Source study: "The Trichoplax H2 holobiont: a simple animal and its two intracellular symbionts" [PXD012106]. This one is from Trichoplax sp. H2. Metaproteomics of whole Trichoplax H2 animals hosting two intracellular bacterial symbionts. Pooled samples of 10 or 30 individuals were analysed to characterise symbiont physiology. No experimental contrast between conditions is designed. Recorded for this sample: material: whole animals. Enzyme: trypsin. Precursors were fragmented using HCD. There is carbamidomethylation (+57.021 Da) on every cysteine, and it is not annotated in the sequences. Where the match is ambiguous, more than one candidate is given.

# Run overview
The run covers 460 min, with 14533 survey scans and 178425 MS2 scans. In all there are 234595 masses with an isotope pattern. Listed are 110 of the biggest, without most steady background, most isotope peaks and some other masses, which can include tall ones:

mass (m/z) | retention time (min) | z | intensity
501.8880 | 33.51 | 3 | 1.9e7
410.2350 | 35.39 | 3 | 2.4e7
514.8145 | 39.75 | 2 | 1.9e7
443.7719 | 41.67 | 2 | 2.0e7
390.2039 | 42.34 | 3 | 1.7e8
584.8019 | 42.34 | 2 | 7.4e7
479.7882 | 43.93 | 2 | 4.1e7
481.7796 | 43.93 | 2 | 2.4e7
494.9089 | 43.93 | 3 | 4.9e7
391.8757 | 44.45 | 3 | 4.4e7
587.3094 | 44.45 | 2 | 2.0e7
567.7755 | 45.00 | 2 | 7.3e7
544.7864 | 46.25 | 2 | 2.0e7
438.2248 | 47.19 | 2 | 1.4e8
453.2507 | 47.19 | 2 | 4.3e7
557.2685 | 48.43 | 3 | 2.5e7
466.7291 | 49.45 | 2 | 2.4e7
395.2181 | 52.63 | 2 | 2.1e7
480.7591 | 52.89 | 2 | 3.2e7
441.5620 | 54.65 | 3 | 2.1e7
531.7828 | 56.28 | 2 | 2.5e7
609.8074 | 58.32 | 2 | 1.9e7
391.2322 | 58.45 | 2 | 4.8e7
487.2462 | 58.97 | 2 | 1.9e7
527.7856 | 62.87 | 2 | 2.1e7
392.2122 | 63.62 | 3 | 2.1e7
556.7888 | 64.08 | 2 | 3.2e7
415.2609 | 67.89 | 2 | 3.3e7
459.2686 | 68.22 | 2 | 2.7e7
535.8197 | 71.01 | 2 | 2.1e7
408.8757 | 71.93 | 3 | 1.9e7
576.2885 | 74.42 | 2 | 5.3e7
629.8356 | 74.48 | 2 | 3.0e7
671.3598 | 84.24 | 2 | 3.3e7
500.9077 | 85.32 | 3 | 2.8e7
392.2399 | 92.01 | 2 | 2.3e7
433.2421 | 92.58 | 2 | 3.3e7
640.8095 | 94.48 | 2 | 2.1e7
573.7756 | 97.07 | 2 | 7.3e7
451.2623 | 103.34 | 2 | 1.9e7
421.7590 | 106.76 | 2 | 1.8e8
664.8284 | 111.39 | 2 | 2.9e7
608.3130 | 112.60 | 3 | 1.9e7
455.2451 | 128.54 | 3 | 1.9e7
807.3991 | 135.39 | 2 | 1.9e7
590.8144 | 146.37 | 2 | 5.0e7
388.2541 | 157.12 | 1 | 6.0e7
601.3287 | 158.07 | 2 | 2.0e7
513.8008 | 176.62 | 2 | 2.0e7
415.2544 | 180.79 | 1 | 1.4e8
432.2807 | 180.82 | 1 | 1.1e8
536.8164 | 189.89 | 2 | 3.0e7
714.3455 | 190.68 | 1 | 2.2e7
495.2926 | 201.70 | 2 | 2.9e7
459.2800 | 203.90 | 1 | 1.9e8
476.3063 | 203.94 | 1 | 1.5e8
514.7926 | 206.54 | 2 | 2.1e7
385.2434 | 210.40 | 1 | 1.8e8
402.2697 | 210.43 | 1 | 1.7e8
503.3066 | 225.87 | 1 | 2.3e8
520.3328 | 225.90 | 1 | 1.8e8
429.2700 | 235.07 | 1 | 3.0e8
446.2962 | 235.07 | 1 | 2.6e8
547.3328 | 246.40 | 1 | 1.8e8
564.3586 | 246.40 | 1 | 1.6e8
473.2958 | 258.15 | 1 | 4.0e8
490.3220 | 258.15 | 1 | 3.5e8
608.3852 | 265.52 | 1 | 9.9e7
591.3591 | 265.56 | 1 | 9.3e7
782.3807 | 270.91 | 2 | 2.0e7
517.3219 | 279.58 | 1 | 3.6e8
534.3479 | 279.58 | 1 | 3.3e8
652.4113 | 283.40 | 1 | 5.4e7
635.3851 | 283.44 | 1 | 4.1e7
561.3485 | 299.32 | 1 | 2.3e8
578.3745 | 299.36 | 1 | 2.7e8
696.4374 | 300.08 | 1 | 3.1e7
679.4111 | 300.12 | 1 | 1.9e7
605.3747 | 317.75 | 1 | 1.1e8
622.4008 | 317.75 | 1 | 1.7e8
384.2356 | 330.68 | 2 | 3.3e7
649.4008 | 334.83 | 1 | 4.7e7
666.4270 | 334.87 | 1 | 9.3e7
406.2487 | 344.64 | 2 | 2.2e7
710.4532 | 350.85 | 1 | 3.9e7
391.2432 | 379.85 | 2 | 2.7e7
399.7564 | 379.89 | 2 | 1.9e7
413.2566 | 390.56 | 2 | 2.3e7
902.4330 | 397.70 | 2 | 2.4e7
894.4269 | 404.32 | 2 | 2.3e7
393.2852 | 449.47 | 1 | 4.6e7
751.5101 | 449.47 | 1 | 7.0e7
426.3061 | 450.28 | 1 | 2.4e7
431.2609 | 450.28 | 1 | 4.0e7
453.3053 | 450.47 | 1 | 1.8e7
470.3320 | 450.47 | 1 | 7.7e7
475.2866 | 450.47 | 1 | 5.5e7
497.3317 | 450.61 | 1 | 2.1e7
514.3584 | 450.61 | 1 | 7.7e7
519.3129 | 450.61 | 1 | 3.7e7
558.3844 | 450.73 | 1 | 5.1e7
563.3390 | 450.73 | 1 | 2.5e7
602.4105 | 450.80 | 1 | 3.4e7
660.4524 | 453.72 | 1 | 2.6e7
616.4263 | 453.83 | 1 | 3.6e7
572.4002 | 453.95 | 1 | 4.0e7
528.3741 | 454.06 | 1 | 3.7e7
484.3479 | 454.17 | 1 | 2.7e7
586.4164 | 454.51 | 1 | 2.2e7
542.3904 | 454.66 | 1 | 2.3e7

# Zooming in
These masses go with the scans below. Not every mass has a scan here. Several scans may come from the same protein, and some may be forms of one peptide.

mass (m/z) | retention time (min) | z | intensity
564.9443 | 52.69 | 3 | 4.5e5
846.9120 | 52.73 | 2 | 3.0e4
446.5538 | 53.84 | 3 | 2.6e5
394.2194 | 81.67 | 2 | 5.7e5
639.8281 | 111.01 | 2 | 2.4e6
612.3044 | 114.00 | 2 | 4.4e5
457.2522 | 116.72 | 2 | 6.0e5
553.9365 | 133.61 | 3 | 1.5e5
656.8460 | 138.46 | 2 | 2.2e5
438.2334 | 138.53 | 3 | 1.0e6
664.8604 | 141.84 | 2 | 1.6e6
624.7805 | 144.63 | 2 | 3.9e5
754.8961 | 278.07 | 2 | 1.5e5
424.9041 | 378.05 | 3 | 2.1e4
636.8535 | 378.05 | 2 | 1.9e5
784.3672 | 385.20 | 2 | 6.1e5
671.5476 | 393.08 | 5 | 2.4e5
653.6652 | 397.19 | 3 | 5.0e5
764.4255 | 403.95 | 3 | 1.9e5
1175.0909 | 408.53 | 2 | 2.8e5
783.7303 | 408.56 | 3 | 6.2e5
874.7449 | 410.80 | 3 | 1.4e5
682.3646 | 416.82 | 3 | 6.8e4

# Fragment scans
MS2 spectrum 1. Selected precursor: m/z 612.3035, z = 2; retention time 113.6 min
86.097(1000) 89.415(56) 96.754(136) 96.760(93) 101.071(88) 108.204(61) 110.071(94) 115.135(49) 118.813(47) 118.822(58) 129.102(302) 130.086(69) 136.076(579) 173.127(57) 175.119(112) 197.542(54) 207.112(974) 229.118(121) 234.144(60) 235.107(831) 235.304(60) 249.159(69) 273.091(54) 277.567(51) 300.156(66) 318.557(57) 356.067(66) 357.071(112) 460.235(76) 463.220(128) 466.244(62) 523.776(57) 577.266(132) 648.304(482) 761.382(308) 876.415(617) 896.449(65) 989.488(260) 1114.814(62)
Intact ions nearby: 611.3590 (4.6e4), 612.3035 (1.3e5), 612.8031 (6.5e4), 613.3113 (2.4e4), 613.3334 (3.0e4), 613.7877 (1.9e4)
Identified fragments: 175.119 = y1 | 577.266 = y5 | 648.304 = y6 | 876.415 = y8 | 235.107 = b2 | 463.220 = b4 | 761.382 = b7 | 207.112 = a2 | 229.118 = int. ID | 300.156 = int. DIA | 86.097 = immonium L/I | 136.076 = immonium Y
Possible identities:
- AYIDIANSNSR (high, 99%)

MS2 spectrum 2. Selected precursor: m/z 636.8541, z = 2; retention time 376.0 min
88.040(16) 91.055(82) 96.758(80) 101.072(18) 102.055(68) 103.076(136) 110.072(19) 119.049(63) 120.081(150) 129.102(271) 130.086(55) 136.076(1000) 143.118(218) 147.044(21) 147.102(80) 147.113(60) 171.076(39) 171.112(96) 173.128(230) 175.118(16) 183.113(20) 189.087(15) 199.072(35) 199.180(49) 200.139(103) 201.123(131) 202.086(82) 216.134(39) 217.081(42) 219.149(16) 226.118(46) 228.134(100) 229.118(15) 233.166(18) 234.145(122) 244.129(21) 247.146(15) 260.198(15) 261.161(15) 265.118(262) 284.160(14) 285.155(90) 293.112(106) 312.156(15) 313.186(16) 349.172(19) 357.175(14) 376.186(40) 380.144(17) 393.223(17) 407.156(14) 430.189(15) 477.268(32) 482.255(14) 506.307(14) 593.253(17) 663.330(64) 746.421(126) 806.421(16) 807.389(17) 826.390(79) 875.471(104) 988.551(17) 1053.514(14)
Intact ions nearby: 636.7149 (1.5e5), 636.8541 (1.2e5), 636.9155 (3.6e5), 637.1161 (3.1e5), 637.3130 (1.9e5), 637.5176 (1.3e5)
Identified fragments: 147.113 = y1 | 260.198 = y2 | 746.421 = y7 | 875.471 = y8 | 988.551 = y9 | 171.112 = b2 | 285.155 = b3 | 129.102 = y1-H2O | 130.086 = y1-NH3 | 143.118 = a2 | 102.055 = immonium E
Possible identities:
- GLNLEGMINALK (high, 99%)

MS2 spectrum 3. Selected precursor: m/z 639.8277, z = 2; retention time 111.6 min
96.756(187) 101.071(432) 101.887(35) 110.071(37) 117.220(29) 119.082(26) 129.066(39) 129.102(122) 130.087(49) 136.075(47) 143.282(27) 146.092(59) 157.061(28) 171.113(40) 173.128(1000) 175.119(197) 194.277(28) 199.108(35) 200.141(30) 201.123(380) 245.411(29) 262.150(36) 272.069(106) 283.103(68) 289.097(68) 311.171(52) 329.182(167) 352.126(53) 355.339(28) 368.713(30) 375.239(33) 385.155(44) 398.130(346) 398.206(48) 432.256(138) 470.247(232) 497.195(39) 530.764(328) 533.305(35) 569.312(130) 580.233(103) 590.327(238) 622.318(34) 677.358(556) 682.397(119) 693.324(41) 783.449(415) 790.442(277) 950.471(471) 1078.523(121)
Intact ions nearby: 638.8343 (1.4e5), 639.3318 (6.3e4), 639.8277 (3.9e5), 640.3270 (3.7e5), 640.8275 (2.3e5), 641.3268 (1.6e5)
Identified fragments: 175.119 = y1 | 375.239 = y3 | 432.256 = y4 | 533.305 = y5 | 590.327 = y6 | 677.358 = y7 | 790.442 = y8 | 950.471 = y9 | 1078.523 = y10 | 201.123 = b2 | 329.182 = b3 | 530.764 = y10-H2O^2 | 311.171 = b3-H2O | 173.128 = a2 | 289.097 = int. QC | 101.071 = immonium Q
Possible identities:
- SIQCLSGTGSIR (high, 99%)

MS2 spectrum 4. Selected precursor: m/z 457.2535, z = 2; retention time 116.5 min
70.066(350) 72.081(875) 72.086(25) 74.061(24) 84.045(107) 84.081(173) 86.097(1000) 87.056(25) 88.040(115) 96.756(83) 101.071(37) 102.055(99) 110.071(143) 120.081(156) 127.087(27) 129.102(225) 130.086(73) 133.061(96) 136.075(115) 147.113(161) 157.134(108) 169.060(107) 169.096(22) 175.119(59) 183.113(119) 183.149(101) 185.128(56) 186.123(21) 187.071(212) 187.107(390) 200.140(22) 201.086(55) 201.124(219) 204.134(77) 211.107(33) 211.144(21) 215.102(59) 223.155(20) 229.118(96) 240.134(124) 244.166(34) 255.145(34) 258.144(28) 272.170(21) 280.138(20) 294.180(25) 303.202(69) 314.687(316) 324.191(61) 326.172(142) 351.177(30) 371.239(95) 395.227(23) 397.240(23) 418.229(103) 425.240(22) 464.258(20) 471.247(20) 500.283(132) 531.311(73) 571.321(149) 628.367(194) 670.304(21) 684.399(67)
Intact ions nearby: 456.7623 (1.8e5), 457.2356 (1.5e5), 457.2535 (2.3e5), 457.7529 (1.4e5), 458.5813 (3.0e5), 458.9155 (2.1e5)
Identified fragments: 147.113 = y1 | 204.134 = y2 | 303.202 = y3 | 418.229 = y4 | 531.311 = y5 | 628.367 = y6 | 314.687 = y6^2 | 187.071 = b2 | 129.102 = y1-H2O | 130.086 = y1-NH3 | 186.123 = y2-H2O | 187.107 = y2-NH3 | 169.060 = b2-H2O | 102.055 = a1 | 258.144 = a3 | 183.149 = int. PI-CO | 211.144 = int. PI | 215.102 = int. DV | 326.172 = int. PID | 425.240 = int. VPID | 70.066 = immonium P | 72.081 = immonium V | 84.045 = immonium E-H2O | 84.081 = immonium K-NH3 | 86.097 = immonium L/I | 88.040 = immonium D
Possible identities:
- EGVPIDVGK (high, 99%)
Looks chimeric with: EVLAEVPR/2 at m/z 456.76, with 175.119 = y1 | 229.118 = b2 | 272.170 = y2 | 371.239 = y3 | 500.283 = y4 | 571.321 = y5 | 684.399 = y6

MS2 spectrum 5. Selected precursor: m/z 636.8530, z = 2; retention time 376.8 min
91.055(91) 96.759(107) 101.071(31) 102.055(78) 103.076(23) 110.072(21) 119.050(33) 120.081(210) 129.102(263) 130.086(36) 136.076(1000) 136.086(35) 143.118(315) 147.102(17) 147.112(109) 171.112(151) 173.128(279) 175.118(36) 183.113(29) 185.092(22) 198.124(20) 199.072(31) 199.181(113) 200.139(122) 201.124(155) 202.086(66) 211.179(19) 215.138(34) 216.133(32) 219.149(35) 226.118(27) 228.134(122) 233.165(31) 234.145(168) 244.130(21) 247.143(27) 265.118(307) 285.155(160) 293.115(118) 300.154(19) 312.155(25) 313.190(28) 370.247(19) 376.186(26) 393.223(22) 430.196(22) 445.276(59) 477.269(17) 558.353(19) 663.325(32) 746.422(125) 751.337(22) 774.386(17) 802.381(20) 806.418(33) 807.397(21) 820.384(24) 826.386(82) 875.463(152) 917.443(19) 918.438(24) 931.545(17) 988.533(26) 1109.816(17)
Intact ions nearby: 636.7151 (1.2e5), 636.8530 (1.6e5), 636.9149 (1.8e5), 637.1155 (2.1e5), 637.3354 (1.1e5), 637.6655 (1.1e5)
The same precursor as scan 2. Recurring here: scan 2's b2, b3, y1, y7 and y8.
Identified fragments: 147.112 = y1 | 445.276 = y4 | 746.422 = y7 | 875.463 = y8 | 171.112 = b2 | 285.155 = b3 | 129.102 = y1-H2O | 130.086 = y1-NH3 | 143.118 = a2 | 300.154 = int. LEG | 102.055 = immonium E
Possible identities:
- GLNLEGMINALK (high, 99%)

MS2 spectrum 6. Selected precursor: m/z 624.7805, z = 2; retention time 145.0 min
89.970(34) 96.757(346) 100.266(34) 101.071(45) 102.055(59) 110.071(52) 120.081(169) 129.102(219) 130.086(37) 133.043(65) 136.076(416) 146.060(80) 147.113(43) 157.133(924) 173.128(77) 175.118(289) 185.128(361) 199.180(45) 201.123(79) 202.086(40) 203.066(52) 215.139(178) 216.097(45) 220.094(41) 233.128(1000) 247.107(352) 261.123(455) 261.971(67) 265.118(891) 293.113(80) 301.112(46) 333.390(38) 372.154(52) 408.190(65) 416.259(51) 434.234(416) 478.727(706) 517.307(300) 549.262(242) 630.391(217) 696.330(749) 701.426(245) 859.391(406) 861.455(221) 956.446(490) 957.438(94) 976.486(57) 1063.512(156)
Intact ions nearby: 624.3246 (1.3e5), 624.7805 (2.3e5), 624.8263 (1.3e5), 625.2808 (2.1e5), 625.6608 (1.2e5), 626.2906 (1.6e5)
Identified fragments: 175.118 = y1 | 434.234 = y4 | 549.262 = y5 | 696.330 = y6 | 859.391 = y7 | 956.446 = y8 | 478.727 = y8^2 | 293.113 = b2 | 372.154 = b3-H2O | 102.055 = a1 | 265.118 = a2 | 203.066 = int. DS | 233.128 = int. YP-CO | 261.123 = int. YP | 408.190 = int. PYF | 120.081 = immonium F | 136.076 = immonium Y
Possible identities:
- EYPYFDSATR (high, 99%)
Looks chimeric with: ALSDCALTIQR/2 at m/z 624.33, with 185.128 = b2 | 416.259 = y3 | 517.307 = y4 | 630.391 = y5 | 701.426 = y6 | 861.455 = y7 | 976.486 = y8 | 1063.512 = y9

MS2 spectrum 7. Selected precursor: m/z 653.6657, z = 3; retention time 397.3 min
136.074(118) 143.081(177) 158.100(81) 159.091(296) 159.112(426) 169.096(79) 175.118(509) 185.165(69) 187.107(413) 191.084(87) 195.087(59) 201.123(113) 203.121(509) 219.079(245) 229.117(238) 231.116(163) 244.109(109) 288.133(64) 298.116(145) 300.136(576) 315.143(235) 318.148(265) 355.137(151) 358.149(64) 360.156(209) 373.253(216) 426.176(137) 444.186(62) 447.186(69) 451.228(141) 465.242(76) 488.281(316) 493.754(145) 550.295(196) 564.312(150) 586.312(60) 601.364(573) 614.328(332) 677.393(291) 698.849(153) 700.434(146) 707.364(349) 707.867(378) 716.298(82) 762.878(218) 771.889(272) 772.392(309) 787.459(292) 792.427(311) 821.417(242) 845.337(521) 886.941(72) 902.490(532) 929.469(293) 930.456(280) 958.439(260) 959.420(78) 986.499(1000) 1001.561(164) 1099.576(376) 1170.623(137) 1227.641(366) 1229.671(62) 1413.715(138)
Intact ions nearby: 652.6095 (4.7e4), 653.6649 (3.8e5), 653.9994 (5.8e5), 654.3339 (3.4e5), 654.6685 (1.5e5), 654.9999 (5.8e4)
Identified fragments: 175.118 = y1 | 451.228 = y3 | 564.312 = y4 | 677.393 = y5 | 792.427 = y6 | 929.469 = y7 | 465.242 = y7^2 | 986.499 = y8 | 493.754 = y8^2 | 1099.576 = y9 | 550.295 = y9^2 | 1170.623 = y10 | 1227.641 = y11 | 614.328 = y11^2 | 1413.715 = y12 | 707.364 = y12^2 | 771.889 = y13^2 | 821.417 = y14^2 | 886.941 = y15^2 | 930.456 = y16^2 | 187.107 = b2 | 318.148 = b3 | 698.849 = y12-NH3^2 | 762.878 = y13-H2O^2 | 169.096 = b2-H2O | 300.136 = b3-H2O | 159.112 = a2 | 191.084 = int. SM-CO | 195.087 = int. GH | 201.123 = int. VE-CO | 203.121 = int. MV-CO | 219.079 = int. SM | 229.117 = int. VE | 231.116 = int. MV | 244.109 = int. WG | 315.143 = int. WGA | 360.156 = int. MVE | 444.186 = int. EWGA | 447.186 = int. SMVE | 159.091 = immonium W | 707.867 = y12^2 M+1 | 772.392 = y13^2 M+1
Possible identities:
- VSMVEWGAIGHDLLFER (high, 99%)

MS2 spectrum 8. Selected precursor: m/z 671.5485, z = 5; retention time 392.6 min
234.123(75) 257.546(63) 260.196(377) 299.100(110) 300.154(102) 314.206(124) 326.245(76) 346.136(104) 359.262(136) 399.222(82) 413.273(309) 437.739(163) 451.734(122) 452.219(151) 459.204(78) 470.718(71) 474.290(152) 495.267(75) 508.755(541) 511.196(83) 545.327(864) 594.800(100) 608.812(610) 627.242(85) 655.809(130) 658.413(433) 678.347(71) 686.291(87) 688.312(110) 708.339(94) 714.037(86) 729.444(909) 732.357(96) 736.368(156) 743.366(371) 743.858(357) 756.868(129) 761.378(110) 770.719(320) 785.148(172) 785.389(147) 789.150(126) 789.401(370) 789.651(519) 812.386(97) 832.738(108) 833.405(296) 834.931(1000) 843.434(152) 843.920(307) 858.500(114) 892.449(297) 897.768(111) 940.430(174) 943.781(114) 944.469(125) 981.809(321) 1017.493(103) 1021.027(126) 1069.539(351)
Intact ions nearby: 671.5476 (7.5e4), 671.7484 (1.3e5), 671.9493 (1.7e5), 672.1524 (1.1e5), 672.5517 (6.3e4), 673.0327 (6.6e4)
Identified fragments: 260.196 = y2 | 359.262 = y3 | 474.290 = y4 | 545.327 = y5 | 658.413 = y6 | 729.444 = y7 | 858.500 = y8 | 834.931 = y14^2 | 892.449 = y15^2 | 1021.027 = y18^2 | 1069.539 = y19^2 | 897.768 = y24^3 | 314.206 = b3 | 413.273 = b4 | 608.812 = b11^2 | 736.368 = b14^2 | 843.434 = b16^2 | 770.719 = b21^3 | 832.738 = b22^3 | 300.154 = int. IAD | 399.222 = int. IADV
Possible identities:
- SIIVLHACAHNPTGVDPNREQWEAIADVIK (high, 99%)

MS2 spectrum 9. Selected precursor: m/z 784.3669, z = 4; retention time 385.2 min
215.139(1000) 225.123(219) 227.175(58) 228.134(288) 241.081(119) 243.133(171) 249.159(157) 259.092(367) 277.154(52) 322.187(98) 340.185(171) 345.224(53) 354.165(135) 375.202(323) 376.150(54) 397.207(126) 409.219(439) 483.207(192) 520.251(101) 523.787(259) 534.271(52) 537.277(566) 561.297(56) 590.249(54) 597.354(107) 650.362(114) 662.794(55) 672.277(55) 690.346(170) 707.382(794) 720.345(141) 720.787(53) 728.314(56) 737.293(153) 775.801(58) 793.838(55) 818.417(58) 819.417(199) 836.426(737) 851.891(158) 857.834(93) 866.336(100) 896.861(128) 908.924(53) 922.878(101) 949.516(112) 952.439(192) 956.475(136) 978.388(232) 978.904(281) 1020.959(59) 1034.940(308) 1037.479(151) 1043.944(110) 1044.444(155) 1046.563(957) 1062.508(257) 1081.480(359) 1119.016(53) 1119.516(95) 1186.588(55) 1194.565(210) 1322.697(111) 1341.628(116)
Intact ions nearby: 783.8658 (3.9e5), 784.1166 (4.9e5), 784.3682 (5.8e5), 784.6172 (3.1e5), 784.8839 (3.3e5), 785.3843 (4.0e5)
Identified fragments: 322.187 = y2 | 409.219 = y3 | 537.277 = y4 | 650.362 = y5 | 707.382 = y6 | 836.426 = y7 | 949.516 = y8 | 1046.563 = y9 | 523.787 = y9^2 | 1322.697 = y11 | 243.133 = b2 | 978.388 = b8 | 1043.944 = b17^2 | 520.251 = y4-NH3 | 818.417 = y7-H2O | 225.123 = b2-H2O | 354.165 = b3-H2O | 483.207 = b4-H2O | 896.861 = b15-H2O^2 | 1034.940 = b17-H2O^2 | 215.139 = a2 | 228.134 = int. LN | 241.081 = int. EE-H2O | 249.159 = int. YL-CO | 259.092 = int. EE | 277.154 = int. YL | 340.185 = int. PIE | 397.207 = int. PIEG | 819.417 = y7-H2O M+1 | 1044.444 = b17^2 M+1
Possible identities:
- EIEEMMSQDHSLNHEYLPIEGLQSFR selected as M+2 (fairly high, 90%)

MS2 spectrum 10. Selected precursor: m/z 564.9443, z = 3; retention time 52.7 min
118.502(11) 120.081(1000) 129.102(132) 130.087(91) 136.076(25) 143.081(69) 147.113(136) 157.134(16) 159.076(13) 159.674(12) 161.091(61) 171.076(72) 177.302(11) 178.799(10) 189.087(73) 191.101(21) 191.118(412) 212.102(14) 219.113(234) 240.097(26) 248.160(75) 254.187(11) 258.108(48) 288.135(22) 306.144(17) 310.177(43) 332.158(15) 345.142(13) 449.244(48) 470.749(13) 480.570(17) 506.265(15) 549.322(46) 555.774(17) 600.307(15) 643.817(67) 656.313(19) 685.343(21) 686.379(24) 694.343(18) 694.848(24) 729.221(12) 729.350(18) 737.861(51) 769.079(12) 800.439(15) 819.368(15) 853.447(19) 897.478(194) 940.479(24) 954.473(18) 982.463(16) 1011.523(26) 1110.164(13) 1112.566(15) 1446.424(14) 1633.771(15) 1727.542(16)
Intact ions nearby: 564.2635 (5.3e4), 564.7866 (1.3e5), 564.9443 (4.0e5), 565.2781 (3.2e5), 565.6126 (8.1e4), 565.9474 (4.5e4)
Identified fragments: 147.113 = y1 | 248.160 = y2 | 549.322 = y5 | 686.379 = y6 | 897.478 = y8 | 449.244 = y8^2 | 1011.523 = y9 | 506.265 = y9^2 | 1112.566 = y10 | 600.307 = y11^2 | 643.817 = y12^2 | 694.343 = y13^2 | 737.861 = y14^2 | 219.113 = b2 | 306.144 = b3 | 129.102 = y1-H2O | 130.087 = y1-NH3 | 685.343 = y13-H2O^2 | 729.350 = y14-NH3^2 | 288.135 = b3-H2O | 191.118 = a2 | 159.076 = int. AS | 161.091 = int. ST-CO | 171.076 = int. ST-H2O | 189.087 = int. ST | 212.102 = int. NP | 120.081 = immonium F | 694.848 = y13^2 M+1
Possible identities:
- FASTSSTNPNHSTLTK (high, 99%)

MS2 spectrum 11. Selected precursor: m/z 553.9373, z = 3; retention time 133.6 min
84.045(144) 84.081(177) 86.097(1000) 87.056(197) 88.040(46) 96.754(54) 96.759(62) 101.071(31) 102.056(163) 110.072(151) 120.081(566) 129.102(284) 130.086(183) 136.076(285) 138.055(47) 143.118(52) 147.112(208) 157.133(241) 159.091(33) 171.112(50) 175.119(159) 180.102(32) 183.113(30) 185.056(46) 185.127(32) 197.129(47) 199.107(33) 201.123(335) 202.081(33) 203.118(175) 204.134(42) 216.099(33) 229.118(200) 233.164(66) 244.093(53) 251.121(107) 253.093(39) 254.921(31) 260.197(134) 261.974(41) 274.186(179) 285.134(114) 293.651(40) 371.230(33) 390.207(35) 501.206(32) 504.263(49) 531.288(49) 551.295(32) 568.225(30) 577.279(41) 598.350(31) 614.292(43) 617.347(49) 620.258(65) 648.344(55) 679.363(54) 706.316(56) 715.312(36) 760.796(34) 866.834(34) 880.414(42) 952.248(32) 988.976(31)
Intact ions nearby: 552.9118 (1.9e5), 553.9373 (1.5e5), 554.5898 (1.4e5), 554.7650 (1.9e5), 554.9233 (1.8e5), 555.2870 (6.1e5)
Identified fragments: 147.112 = y1 | 260.197 = y2 | 504.263 = y4 | 617.347 = y5 | 285.134 = b2 | 501.206 = b4 | 614.292 = b5 | 129.102 = y1-H2O | 130.086 = y1-NH3 | 371.230 = y3-H2O | 84.045 = immonium E-H2O | 84.081 = immonium K-NH3 | 86.097 = immonium L/I | 87.056 = immonium N | 88.040 = immonium D | 102.056 = immonium E | 110.072 = immonium H | 120.081 = immonium F
Possible identities:
- FHDTLNSNNLDEIK (fairly high, 95%)

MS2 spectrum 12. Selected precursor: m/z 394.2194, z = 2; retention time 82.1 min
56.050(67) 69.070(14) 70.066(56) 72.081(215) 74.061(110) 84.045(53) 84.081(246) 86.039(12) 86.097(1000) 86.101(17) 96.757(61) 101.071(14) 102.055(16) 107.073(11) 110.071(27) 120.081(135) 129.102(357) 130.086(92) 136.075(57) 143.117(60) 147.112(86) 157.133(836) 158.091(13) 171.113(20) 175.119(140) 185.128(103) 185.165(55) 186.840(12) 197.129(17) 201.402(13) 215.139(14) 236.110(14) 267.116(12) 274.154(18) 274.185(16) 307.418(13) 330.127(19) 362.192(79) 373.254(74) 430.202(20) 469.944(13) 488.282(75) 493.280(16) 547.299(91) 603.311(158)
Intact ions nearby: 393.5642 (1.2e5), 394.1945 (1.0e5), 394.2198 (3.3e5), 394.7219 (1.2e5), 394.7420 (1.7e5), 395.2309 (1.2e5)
Identified fragments: 175.119 = y1 | 274.185 = y2 | 373.254 = y3 | 488.282 = y4 | 603.311 = y5 | 185.128 = b2 | 158.091 = y1-NH3 | 157.133 = a2 | 330.127 = int. DDV | 72.081 = immonium V | 86.097 = immonium L/I
Possible identities:
- AIDDVVR (high, 98%)

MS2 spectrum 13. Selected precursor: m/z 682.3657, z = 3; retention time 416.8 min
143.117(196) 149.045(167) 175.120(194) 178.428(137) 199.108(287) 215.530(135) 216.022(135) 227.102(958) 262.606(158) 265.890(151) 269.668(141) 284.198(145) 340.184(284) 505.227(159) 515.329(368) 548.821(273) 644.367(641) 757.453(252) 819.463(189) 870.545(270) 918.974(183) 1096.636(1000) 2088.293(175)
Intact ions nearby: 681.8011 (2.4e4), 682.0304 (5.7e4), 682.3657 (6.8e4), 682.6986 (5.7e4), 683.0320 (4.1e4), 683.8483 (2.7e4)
Identified fragments: 175.120 = y1 | 515.329 = y4 | 644.367 = y5 | 757.453 = y6 | 870.545 = y7 | 1096.636 = y9 | 548.821 = y9^2 | 199.108 = int. PE-CO | 227.102 = int. PE | 340.184 = int. IPE | 505.227 = int. DLEF
Possible identities:
- QDLEFMAIPEIIEVLQR selected as M+1 (fairly high, 90%)

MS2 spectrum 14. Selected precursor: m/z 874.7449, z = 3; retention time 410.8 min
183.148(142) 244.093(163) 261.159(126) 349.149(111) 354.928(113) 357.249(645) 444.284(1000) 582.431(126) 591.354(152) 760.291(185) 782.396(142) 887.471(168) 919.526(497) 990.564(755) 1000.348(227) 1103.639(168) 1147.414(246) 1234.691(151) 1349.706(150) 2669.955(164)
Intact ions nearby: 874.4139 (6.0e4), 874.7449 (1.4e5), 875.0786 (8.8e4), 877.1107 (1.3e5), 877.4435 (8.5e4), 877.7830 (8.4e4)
Identified fragments: 357.249 = y3 | 444.284 = y4 | 591.354 = y5 | 919.526 = y8 | 990.564 = y9 | 1103.639 = y10 | 1000.348 = b8 | 1147.414 = b9 | 244.093 = int. DQ | 261.159 = int. FL
Possible identities:
- EHSNCEDQFLEEIASQLFSPLK selected as M+1 (fairly high, 90%)

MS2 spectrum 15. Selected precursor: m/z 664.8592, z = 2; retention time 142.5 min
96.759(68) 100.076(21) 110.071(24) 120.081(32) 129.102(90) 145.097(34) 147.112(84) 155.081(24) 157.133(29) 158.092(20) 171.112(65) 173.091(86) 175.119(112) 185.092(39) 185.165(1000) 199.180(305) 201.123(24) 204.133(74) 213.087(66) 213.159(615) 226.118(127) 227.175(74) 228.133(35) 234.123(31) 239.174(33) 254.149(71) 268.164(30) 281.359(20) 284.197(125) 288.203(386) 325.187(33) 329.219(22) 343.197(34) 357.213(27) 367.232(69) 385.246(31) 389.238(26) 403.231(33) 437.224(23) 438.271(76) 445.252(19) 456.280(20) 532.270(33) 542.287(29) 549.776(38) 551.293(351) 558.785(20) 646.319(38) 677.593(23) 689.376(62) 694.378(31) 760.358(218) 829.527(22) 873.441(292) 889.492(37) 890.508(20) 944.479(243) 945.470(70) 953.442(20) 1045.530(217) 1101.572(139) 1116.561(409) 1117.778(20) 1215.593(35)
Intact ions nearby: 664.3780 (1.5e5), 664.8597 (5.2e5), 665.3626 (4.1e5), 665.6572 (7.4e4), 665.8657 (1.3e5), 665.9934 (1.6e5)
Identified fragments: 175.119 = y1 | 288.203 = y2 | 403.231 = y3 | 532.270 = y4 | 646.319 = y5 | 760.358 = y6 | 873.441 = y7 | 437.224 = y7^2 | 944.479 = y8 | 1045.530 = y9 | 1116.561 = y10 | 558.785 = y10^2 | 213.159 = b2 | 284.197 = b3 | 385.246 = b4 | 456.280 = b5 | 158.092 = y1-NH3 | 549.776 = y10-H2O^2 | 367.232 = b4-H2O | 438.271 = b5-H2O | 185.165 = a2 | 145.097 = int. AT-CO | 155.081 = int. AT-H2O | 171.112 = int. VA | 173.091 = int. AT | 228.133 = int. LN | 343.197 = int. VATA | 357.213 = int. ATAL
Possible identities:
- IVATALNNEDLR (high, 99%)

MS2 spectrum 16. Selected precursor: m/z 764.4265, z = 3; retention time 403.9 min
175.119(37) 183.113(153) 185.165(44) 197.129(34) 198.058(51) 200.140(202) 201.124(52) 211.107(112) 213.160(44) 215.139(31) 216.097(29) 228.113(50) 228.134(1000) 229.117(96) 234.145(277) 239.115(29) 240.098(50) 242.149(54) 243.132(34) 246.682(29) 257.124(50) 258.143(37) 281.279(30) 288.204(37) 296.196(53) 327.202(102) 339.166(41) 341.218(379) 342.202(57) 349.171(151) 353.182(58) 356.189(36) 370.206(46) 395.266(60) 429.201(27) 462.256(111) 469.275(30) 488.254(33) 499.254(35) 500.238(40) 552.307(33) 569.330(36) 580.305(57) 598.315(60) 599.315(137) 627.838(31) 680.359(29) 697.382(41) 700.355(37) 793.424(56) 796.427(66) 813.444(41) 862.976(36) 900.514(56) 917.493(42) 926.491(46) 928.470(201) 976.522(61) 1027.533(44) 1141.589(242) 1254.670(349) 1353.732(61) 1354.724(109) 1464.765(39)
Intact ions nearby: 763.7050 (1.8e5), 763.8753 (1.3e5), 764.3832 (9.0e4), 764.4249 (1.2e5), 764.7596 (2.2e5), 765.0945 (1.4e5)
Identified fragments: 234.145 = y2 | 349.171 = y3 | 462.256 = y4 | 599.315 = y5 | 700.355 = y6 | 813.444 = y7 | 928.470 = y8 | 1027.533 = y9 | 1141.589 = y10 | 1254.670 = y11 | 627.838 = y11^2 | 1353.732 = y12 | 926.491 = y16^2 | 228.134 = b2 | 341.218 = b3 | 569.330 = b5 | 796.427 = y7-NH3 | 1464.765 = y13-NH3 | 917.493 = y16-H2O^2 | 211.107 = b2-NH3 | 552.307 = b5-NH3 | 200.140 = a2 | 185.165 = int. LV-CO | 197.129 = int. LT-H2O | 201.124 = int. VE-CO | 213.160 = int. LV | 215.139 = int. LT | 229.117 = int. VE | 239.115 = int. TH | 242.149 = int. LQ | 243.132 = int. EL | 257.124 = int. QQ | 327.202 = int. NLV | 342.202 = int. LVE | 370.206 = int. LQQ | 469.275 = int. LQQV | 499.254 = int. ELQQ
Possible identities:
- INLVELQQVINVDLTHIDSK (high, 98%)

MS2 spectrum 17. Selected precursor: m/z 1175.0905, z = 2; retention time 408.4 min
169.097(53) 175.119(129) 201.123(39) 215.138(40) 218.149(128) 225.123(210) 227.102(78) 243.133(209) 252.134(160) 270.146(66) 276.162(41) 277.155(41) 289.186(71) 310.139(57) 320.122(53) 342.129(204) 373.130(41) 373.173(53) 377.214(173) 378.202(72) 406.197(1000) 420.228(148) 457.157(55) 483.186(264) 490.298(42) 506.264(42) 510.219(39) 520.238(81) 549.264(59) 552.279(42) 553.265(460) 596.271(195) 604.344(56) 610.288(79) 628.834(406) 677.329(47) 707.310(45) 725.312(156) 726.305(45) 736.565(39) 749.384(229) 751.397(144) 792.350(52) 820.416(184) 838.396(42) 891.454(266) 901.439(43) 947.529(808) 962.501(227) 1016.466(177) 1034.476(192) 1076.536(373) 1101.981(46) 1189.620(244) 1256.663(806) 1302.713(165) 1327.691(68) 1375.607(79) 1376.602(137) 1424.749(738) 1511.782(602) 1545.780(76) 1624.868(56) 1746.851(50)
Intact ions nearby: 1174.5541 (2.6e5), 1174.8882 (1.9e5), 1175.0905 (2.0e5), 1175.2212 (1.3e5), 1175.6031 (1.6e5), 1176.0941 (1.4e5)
Identified fragments: 175.119 = y1 | 377.214 = y3 | 490.298 = y4 | 604.344 = y5 | 947.529 = y8 | 1256.663 = y11 | 628.834 = y11^2 | 1327.691 = y12 | 1424.749 = y13 | 1511.782 = y14 | 1624.868 = y15 | 243.133 = b2 | 406.197 = b3 | 553.265 = b4 | 610.288 = b5 | 725.312 = b6 | 838.396 = b7 | 225.123 = b2-H2O | 215.138 = a2 | 378.202 = a3 | 169.097 = int. PA | 201.123 = int. IS | 277.155 = int. LY | 310.139 = int. PPD | 320.122 = int. FGD | 373.173 = int. GDIS | 483.186 = int. YFGD
Possible identities:
- (+42.01)-SLYFGDISPAPPDPVFNITTR (high, 99%)

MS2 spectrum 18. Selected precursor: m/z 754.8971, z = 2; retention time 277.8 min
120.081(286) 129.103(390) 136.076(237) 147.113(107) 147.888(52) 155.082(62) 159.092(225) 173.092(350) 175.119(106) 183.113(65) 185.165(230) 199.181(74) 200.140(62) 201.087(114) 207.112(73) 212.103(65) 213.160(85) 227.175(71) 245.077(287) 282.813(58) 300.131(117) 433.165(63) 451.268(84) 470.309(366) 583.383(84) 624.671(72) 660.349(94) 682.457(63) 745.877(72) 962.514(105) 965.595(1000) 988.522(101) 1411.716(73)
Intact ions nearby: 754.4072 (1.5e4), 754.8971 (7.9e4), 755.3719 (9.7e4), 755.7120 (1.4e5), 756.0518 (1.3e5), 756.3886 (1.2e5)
Identified fragments: 175.119 = y1 | 470.309 = y4 | 682.457 = y6 | 965.595 = y8 | 245.077 = b2 | 185.165 = int. VL-CO | 213.160 = int. VL | 300.131 = int. NGQ | 159.092 = immonium W
Possible identities:
- DENGQPWVLPVVR (high, 99%)

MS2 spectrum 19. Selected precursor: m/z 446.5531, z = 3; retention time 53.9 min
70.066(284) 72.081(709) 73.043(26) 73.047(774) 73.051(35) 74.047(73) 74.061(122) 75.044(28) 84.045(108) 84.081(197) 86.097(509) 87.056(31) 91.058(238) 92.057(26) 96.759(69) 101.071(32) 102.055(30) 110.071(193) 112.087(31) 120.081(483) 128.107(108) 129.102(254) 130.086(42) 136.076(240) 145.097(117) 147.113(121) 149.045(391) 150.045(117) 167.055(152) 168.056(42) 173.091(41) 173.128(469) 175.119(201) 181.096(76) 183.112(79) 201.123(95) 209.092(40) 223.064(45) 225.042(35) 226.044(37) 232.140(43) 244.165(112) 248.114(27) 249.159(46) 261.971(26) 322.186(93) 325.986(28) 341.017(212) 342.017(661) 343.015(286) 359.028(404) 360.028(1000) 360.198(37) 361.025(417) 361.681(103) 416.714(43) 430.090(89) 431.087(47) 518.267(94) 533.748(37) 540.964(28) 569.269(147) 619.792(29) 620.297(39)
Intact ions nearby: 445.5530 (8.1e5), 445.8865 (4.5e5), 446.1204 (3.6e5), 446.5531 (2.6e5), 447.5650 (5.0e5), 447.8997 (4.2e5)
Identified fragments: 175.119 = y1 | 322.186 = y2 | 361.681 = y5^2 | 533.748 = y9^2 | 569.269 = y10^2 | 619.792 = y11^2 | 201.123 = b2 | 183.112 = b2-H2O | 173.128 = a2 | 244.165 = a3 | 72.081 = immonium V | 74.061 = immonium T | 84.045 = immonium E-H2O | 102.055 = immonium E | 112.087 = immonium R-NH3 | 120.081 = immonium F | 620.297 = y11^2 M+1
Possible identities:
- VTAGTADDREFR (medium, 65%)

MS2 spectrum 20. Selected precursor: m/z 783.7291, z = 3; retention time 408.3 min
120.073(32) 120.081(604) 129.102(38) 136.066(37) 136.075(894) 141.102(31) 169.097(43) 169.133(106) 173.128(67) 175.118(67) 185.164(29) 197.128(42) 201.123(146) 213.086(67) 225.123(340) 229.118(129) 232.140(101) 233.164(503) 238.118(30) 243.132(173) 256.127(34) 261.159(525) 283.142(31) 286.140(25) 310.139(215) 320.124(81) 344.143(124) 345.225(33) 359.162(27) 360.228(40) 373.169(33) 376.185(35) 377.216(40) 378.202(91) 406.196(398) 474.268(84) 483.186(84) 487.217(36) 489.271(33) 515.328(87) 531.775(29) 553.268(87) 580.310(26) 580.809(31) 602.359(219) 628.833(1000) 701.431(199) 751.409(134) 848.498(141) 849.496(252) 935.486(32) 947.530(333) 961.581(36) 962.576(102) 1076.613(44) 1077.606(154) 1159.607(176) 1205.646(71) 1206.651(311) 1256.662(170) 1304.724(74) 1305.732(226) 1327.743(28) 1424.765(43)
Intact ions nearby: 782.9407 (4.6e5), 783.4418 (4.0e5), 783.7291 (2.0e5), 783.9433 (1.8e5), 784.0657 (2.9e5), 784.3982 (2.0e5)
Same neutral mass as scan 17, at another charge and at about the same time. Shared peaks include scan 17's b3, b4, y1, y3, y8, y11, y11^2 and y13.
Identified fragments: 175.118 = y1 | 377.216 = y3 | 751.409 = y6 | 947.530 = y8 | 474.268 = y8^2 | 1159.607 = y10 | 580.310 = y10^2 | 1256.662 = y11 | 628.833 = y11^2 | 1424.765 = y13 | 243.132 = b2 | 406.196 = b3 | 553.268 = b4 | 225.123 = b2-H2O | 378.202 = a3 | 141.102 = int. PA-CO | 169.097 = int. PA | 169.133 = int. PV-CO | 173.128 = int. IS-CO | 197.128 = int. PV | 201.123 = int. IS | 213.086 = int. PD | 229.118 = int. DI | 238.118 = int. SPA-H2O | 256.127 = int. SPA | 286.140 = int. GDI | 310.139 = int. PPD | 320.124 = int. FGD | 373.169 = int. GDIS | 483.186 = int. YFGD | 120.081 = immonium F | 136.075 = immonium Y | 580.809 = y10^2 M+1
Possible identities:
- (+42.01)-SLYFGDISPAPPDPVFNITTR (high, 99%)
Looks chimeric with: FLVEDLFVSGLIGR/2 at m/z 782.94, with 232.140 = y2 | 261.159 = b2 | 345.225 = y3 | 360.228 = b3 | 489.271 = b4 | 515.328 = y5 | 602.359 = y6 | 701.431 = y7 | 848.498 = y8 | 961.581 = y9 | 1076.613 = y10 | 1205.646 = y11 | 1304.724 = y12

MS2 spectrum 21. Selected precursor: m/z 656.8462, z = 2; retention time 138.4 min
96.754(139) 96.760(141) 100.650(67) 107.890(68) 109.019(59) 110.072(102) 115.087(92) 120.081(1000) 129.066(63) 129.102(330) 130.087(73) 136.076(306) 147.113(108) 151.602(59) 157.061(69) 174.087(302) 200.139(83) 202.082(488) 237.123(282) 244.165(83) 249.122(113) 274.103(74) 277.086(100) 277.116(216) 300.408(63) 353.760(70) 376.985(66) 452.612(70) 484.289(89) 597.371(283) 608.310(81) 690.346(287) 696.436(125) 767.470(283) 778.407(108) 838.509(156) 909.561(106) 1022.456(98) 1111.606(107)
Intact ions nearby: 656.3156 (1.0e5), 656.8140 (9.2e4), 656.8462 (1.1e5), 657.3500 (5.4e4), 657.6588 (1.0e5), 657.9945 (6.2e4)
Identified fragments: 147.113 = y1 | 484.289 = y4 | 597.371 = y5 | 696.436 = y6 | 767.470 = y7 | 838.509 = y8 | 909.561 = y9 | 1111.606 = y11 | 202.082 = b2 | 129.102 = y1-H2O | 130.087 = y1-NH3 | 174.087 = a2 | 274.103 = int. SDA | 110.072 = immonium H
Possible identities:
- NSSDAAAVLSHLK (high, 99%)

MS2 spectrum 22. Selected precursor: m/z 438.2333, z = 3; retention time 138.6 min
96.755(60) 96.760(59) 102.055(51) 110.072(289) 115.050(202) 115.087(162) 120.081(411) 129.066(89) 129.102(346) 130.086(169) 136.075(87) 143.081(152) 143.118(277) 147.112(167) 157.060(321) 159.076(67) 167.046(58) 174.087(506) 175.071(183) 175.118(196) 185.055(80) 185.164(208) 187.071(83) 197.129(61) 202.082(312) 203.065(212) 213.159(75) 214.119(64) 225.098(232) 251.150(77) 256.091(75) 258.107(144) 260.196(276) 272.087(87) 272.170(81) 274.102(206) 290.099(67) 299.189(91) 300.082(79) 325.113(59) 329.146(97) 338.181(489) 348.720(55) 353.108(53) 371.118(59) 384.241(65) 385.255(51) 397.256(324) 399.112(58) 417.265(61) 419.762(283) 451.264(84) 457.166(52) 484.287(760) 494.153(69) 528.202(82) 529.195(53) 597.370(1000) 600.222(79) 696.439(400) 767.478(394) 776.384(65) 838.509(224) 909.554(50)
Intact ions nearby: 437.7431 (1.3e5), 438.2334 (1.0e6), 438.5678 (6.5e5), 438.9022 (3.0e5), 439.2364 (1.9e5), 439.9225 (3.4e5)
The same neutral mass as scan 21, in a different charge state and at about the same time. The peaks in common include scan 21's b2, y1, y4, y5, y6, y7, y8 and y9.
Identified fragments: 147.112 = y1 | 260.196 = y2 | 397.256 = y3 | 484.287 = y4 | 597.370 = y5 | 299.189 = y5^2 | 696.439 = y6 | 348.720 = y6^2 | 767.478 = y7 | 384.241 = y7^2 | 838.509 = y8 | 419.762 = y8^2 | 909.554 = y9 | 202.082 = b2 | 129.102 = y1-H2O | 130.086 = y1-NH3 | 185.055 = b2-NH3 | 272.087 = b3-NH3 | 457.166 = b5-H2O | 528.202 = b6-H2O | 600.222 = b7-NH3 | 174.087 = a2 | 115.087 = int. AA-CO | 143.081 = int. AA | 157.060 = int. SS-H2O | 159.076 = int. DA-CO | 175.071 = int. SS | 185.164 = int. VL-CO | 187.071 = int. DA | 203.065 = int. SD | 213.159 = int. VL | 214.119 = int. AAA | 225.098 = int. SH | 251.150 = int. HL | 256.091 = int. SDA-H2O | 258.107 = int. DAA | 274.102 = int. SDA | 290.099 = int. SSD | 329.146 = int. DAAA | 338.181 = int. LSH | 451.264 = int. LSHL | 110.072 = immonium H
Possible identities:
- NSSDAAAVLSHLK (high, 99%)

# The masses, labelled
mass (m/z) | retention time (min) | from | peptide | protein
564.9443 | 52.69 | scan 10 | FASTSSTNPNHSTLTK | TRIADDRAFT_25797
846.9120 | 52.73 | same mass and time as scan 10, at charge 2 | FASTSSTNPNHSTLTK | TRIADDRAFT_25797
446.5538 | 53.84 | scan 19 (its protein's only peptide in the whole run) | VTAGTADDREFR (uncertain) | Coiled-coil domain-containing protein 77 (B3RIN3), if the peptide is right (rests on one peptide)
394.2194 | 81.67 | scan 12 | AIDDVVR | Aspartate aminotransferase (B3SB31)
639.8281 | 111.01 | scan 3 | SIQCLSGTGSIR | Aspartate aminotransferase (B3SB31)
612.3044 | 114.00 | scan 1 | AYIDIANSNSR | DUF4440 domain-containing protein (B3RT32)
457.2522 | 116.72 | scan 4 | EGVPIDVGK | DUF4440 domain-containing protein (B3RT32)
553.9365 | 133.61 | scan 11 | FHDTLNSNNLDEIK | DUF4440 domain-containing protein (B3RT32)
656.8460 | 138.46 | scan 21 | NSSDAAAVLSHLK | Aspartate aminotransferase (B3SB31)
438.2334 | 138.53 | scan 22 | NSSDAAAVLSHLK | Aspartate aminotransferase (B3SB31)
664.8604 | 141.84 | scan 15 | IVATALNNEDLR | Aspartate aminotransferase (B3SB31)
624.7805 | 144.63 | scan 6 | EYPYFDSATR | Aspartate aminotransferase (B3SB31)
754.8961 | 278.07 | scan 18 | DENGQPWVLPVVR | Aspartate aminotransferase (B3SB31)
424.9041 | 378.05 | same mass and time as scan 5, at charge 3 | GLNLEGMINALK | Aspartate aminotransferase (B3SB31)
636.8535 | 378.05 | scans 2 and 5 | GLNLEGMINALK | Aspartate aminotransferase (B3SB31)
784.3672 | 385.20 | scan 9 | EIEEMMSQDHSLNHEYLPIEGLQSFR selected as M+2 | Aspartate aminotransferase (B3SB31)
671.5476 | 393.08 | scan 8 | SIIVLHACAHNPTGVDPNREQWEAIADVIK | Aspartate aminotransferase (B3SB31)
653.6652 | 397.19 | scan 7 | VSMVEWGAIGHDLLFER | DUF4440 domain-containing protein (B3RT32)
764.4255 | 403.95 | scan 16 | INLVELQQVINVDLTHIDSK | TRIADDRAFT_25797
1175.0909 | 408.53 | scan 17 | (+42.01)-SLYFGDISPAPPDPVFNITTR | Aspartate aminotransferase (B3SB31)
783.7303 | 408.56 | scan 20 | (+42.01)-SLYFGDISPAPPDPVFNITTR | Aspartate aminotransferase (B3SB31)
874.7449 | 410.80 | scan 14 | EHSNCEDQFLEEIASQLFSPLK selected as M+1 | TRIADDRAFT_25797
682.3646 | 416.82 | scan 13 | QDLEFMAIPEIIEVLQR selected as M+1 | TRIADDRAFT_25797

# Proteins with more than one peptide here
- Scans 1, 4, 7 and 11: 4 peptides of DUF4440 domain-containing protein (TRIADDRAFT_63785, B3RT32, Trichoplax adhaerens). These scans cover residues 20-33, 73-89, 98-106 and 120-130 of its 134 residues.
- Scans 2, 3, 5, 6, 8, 9, 12, 15, 17, 18, 20, 21 and 22: 10 peptides of Aspartate aminotransferase (TRIADDRAFT_51058, B3SB31, Trichoplax adhaerens). These scans cover residues 2-22, 41-79, 101-112, 153-174, 180-209, 272-284, 301-312 and 399-405 of its 409 residues.
- Scans 10, 13, 14 and 16: 4 peptides of E3 UFM1-protein ligase 1 homolog (TRIADDRAFT_25797, B3RYG4, Trichoplax adhaerens). These scans cover residues 76-95, 401-416 and 463-501 of its 780 residues.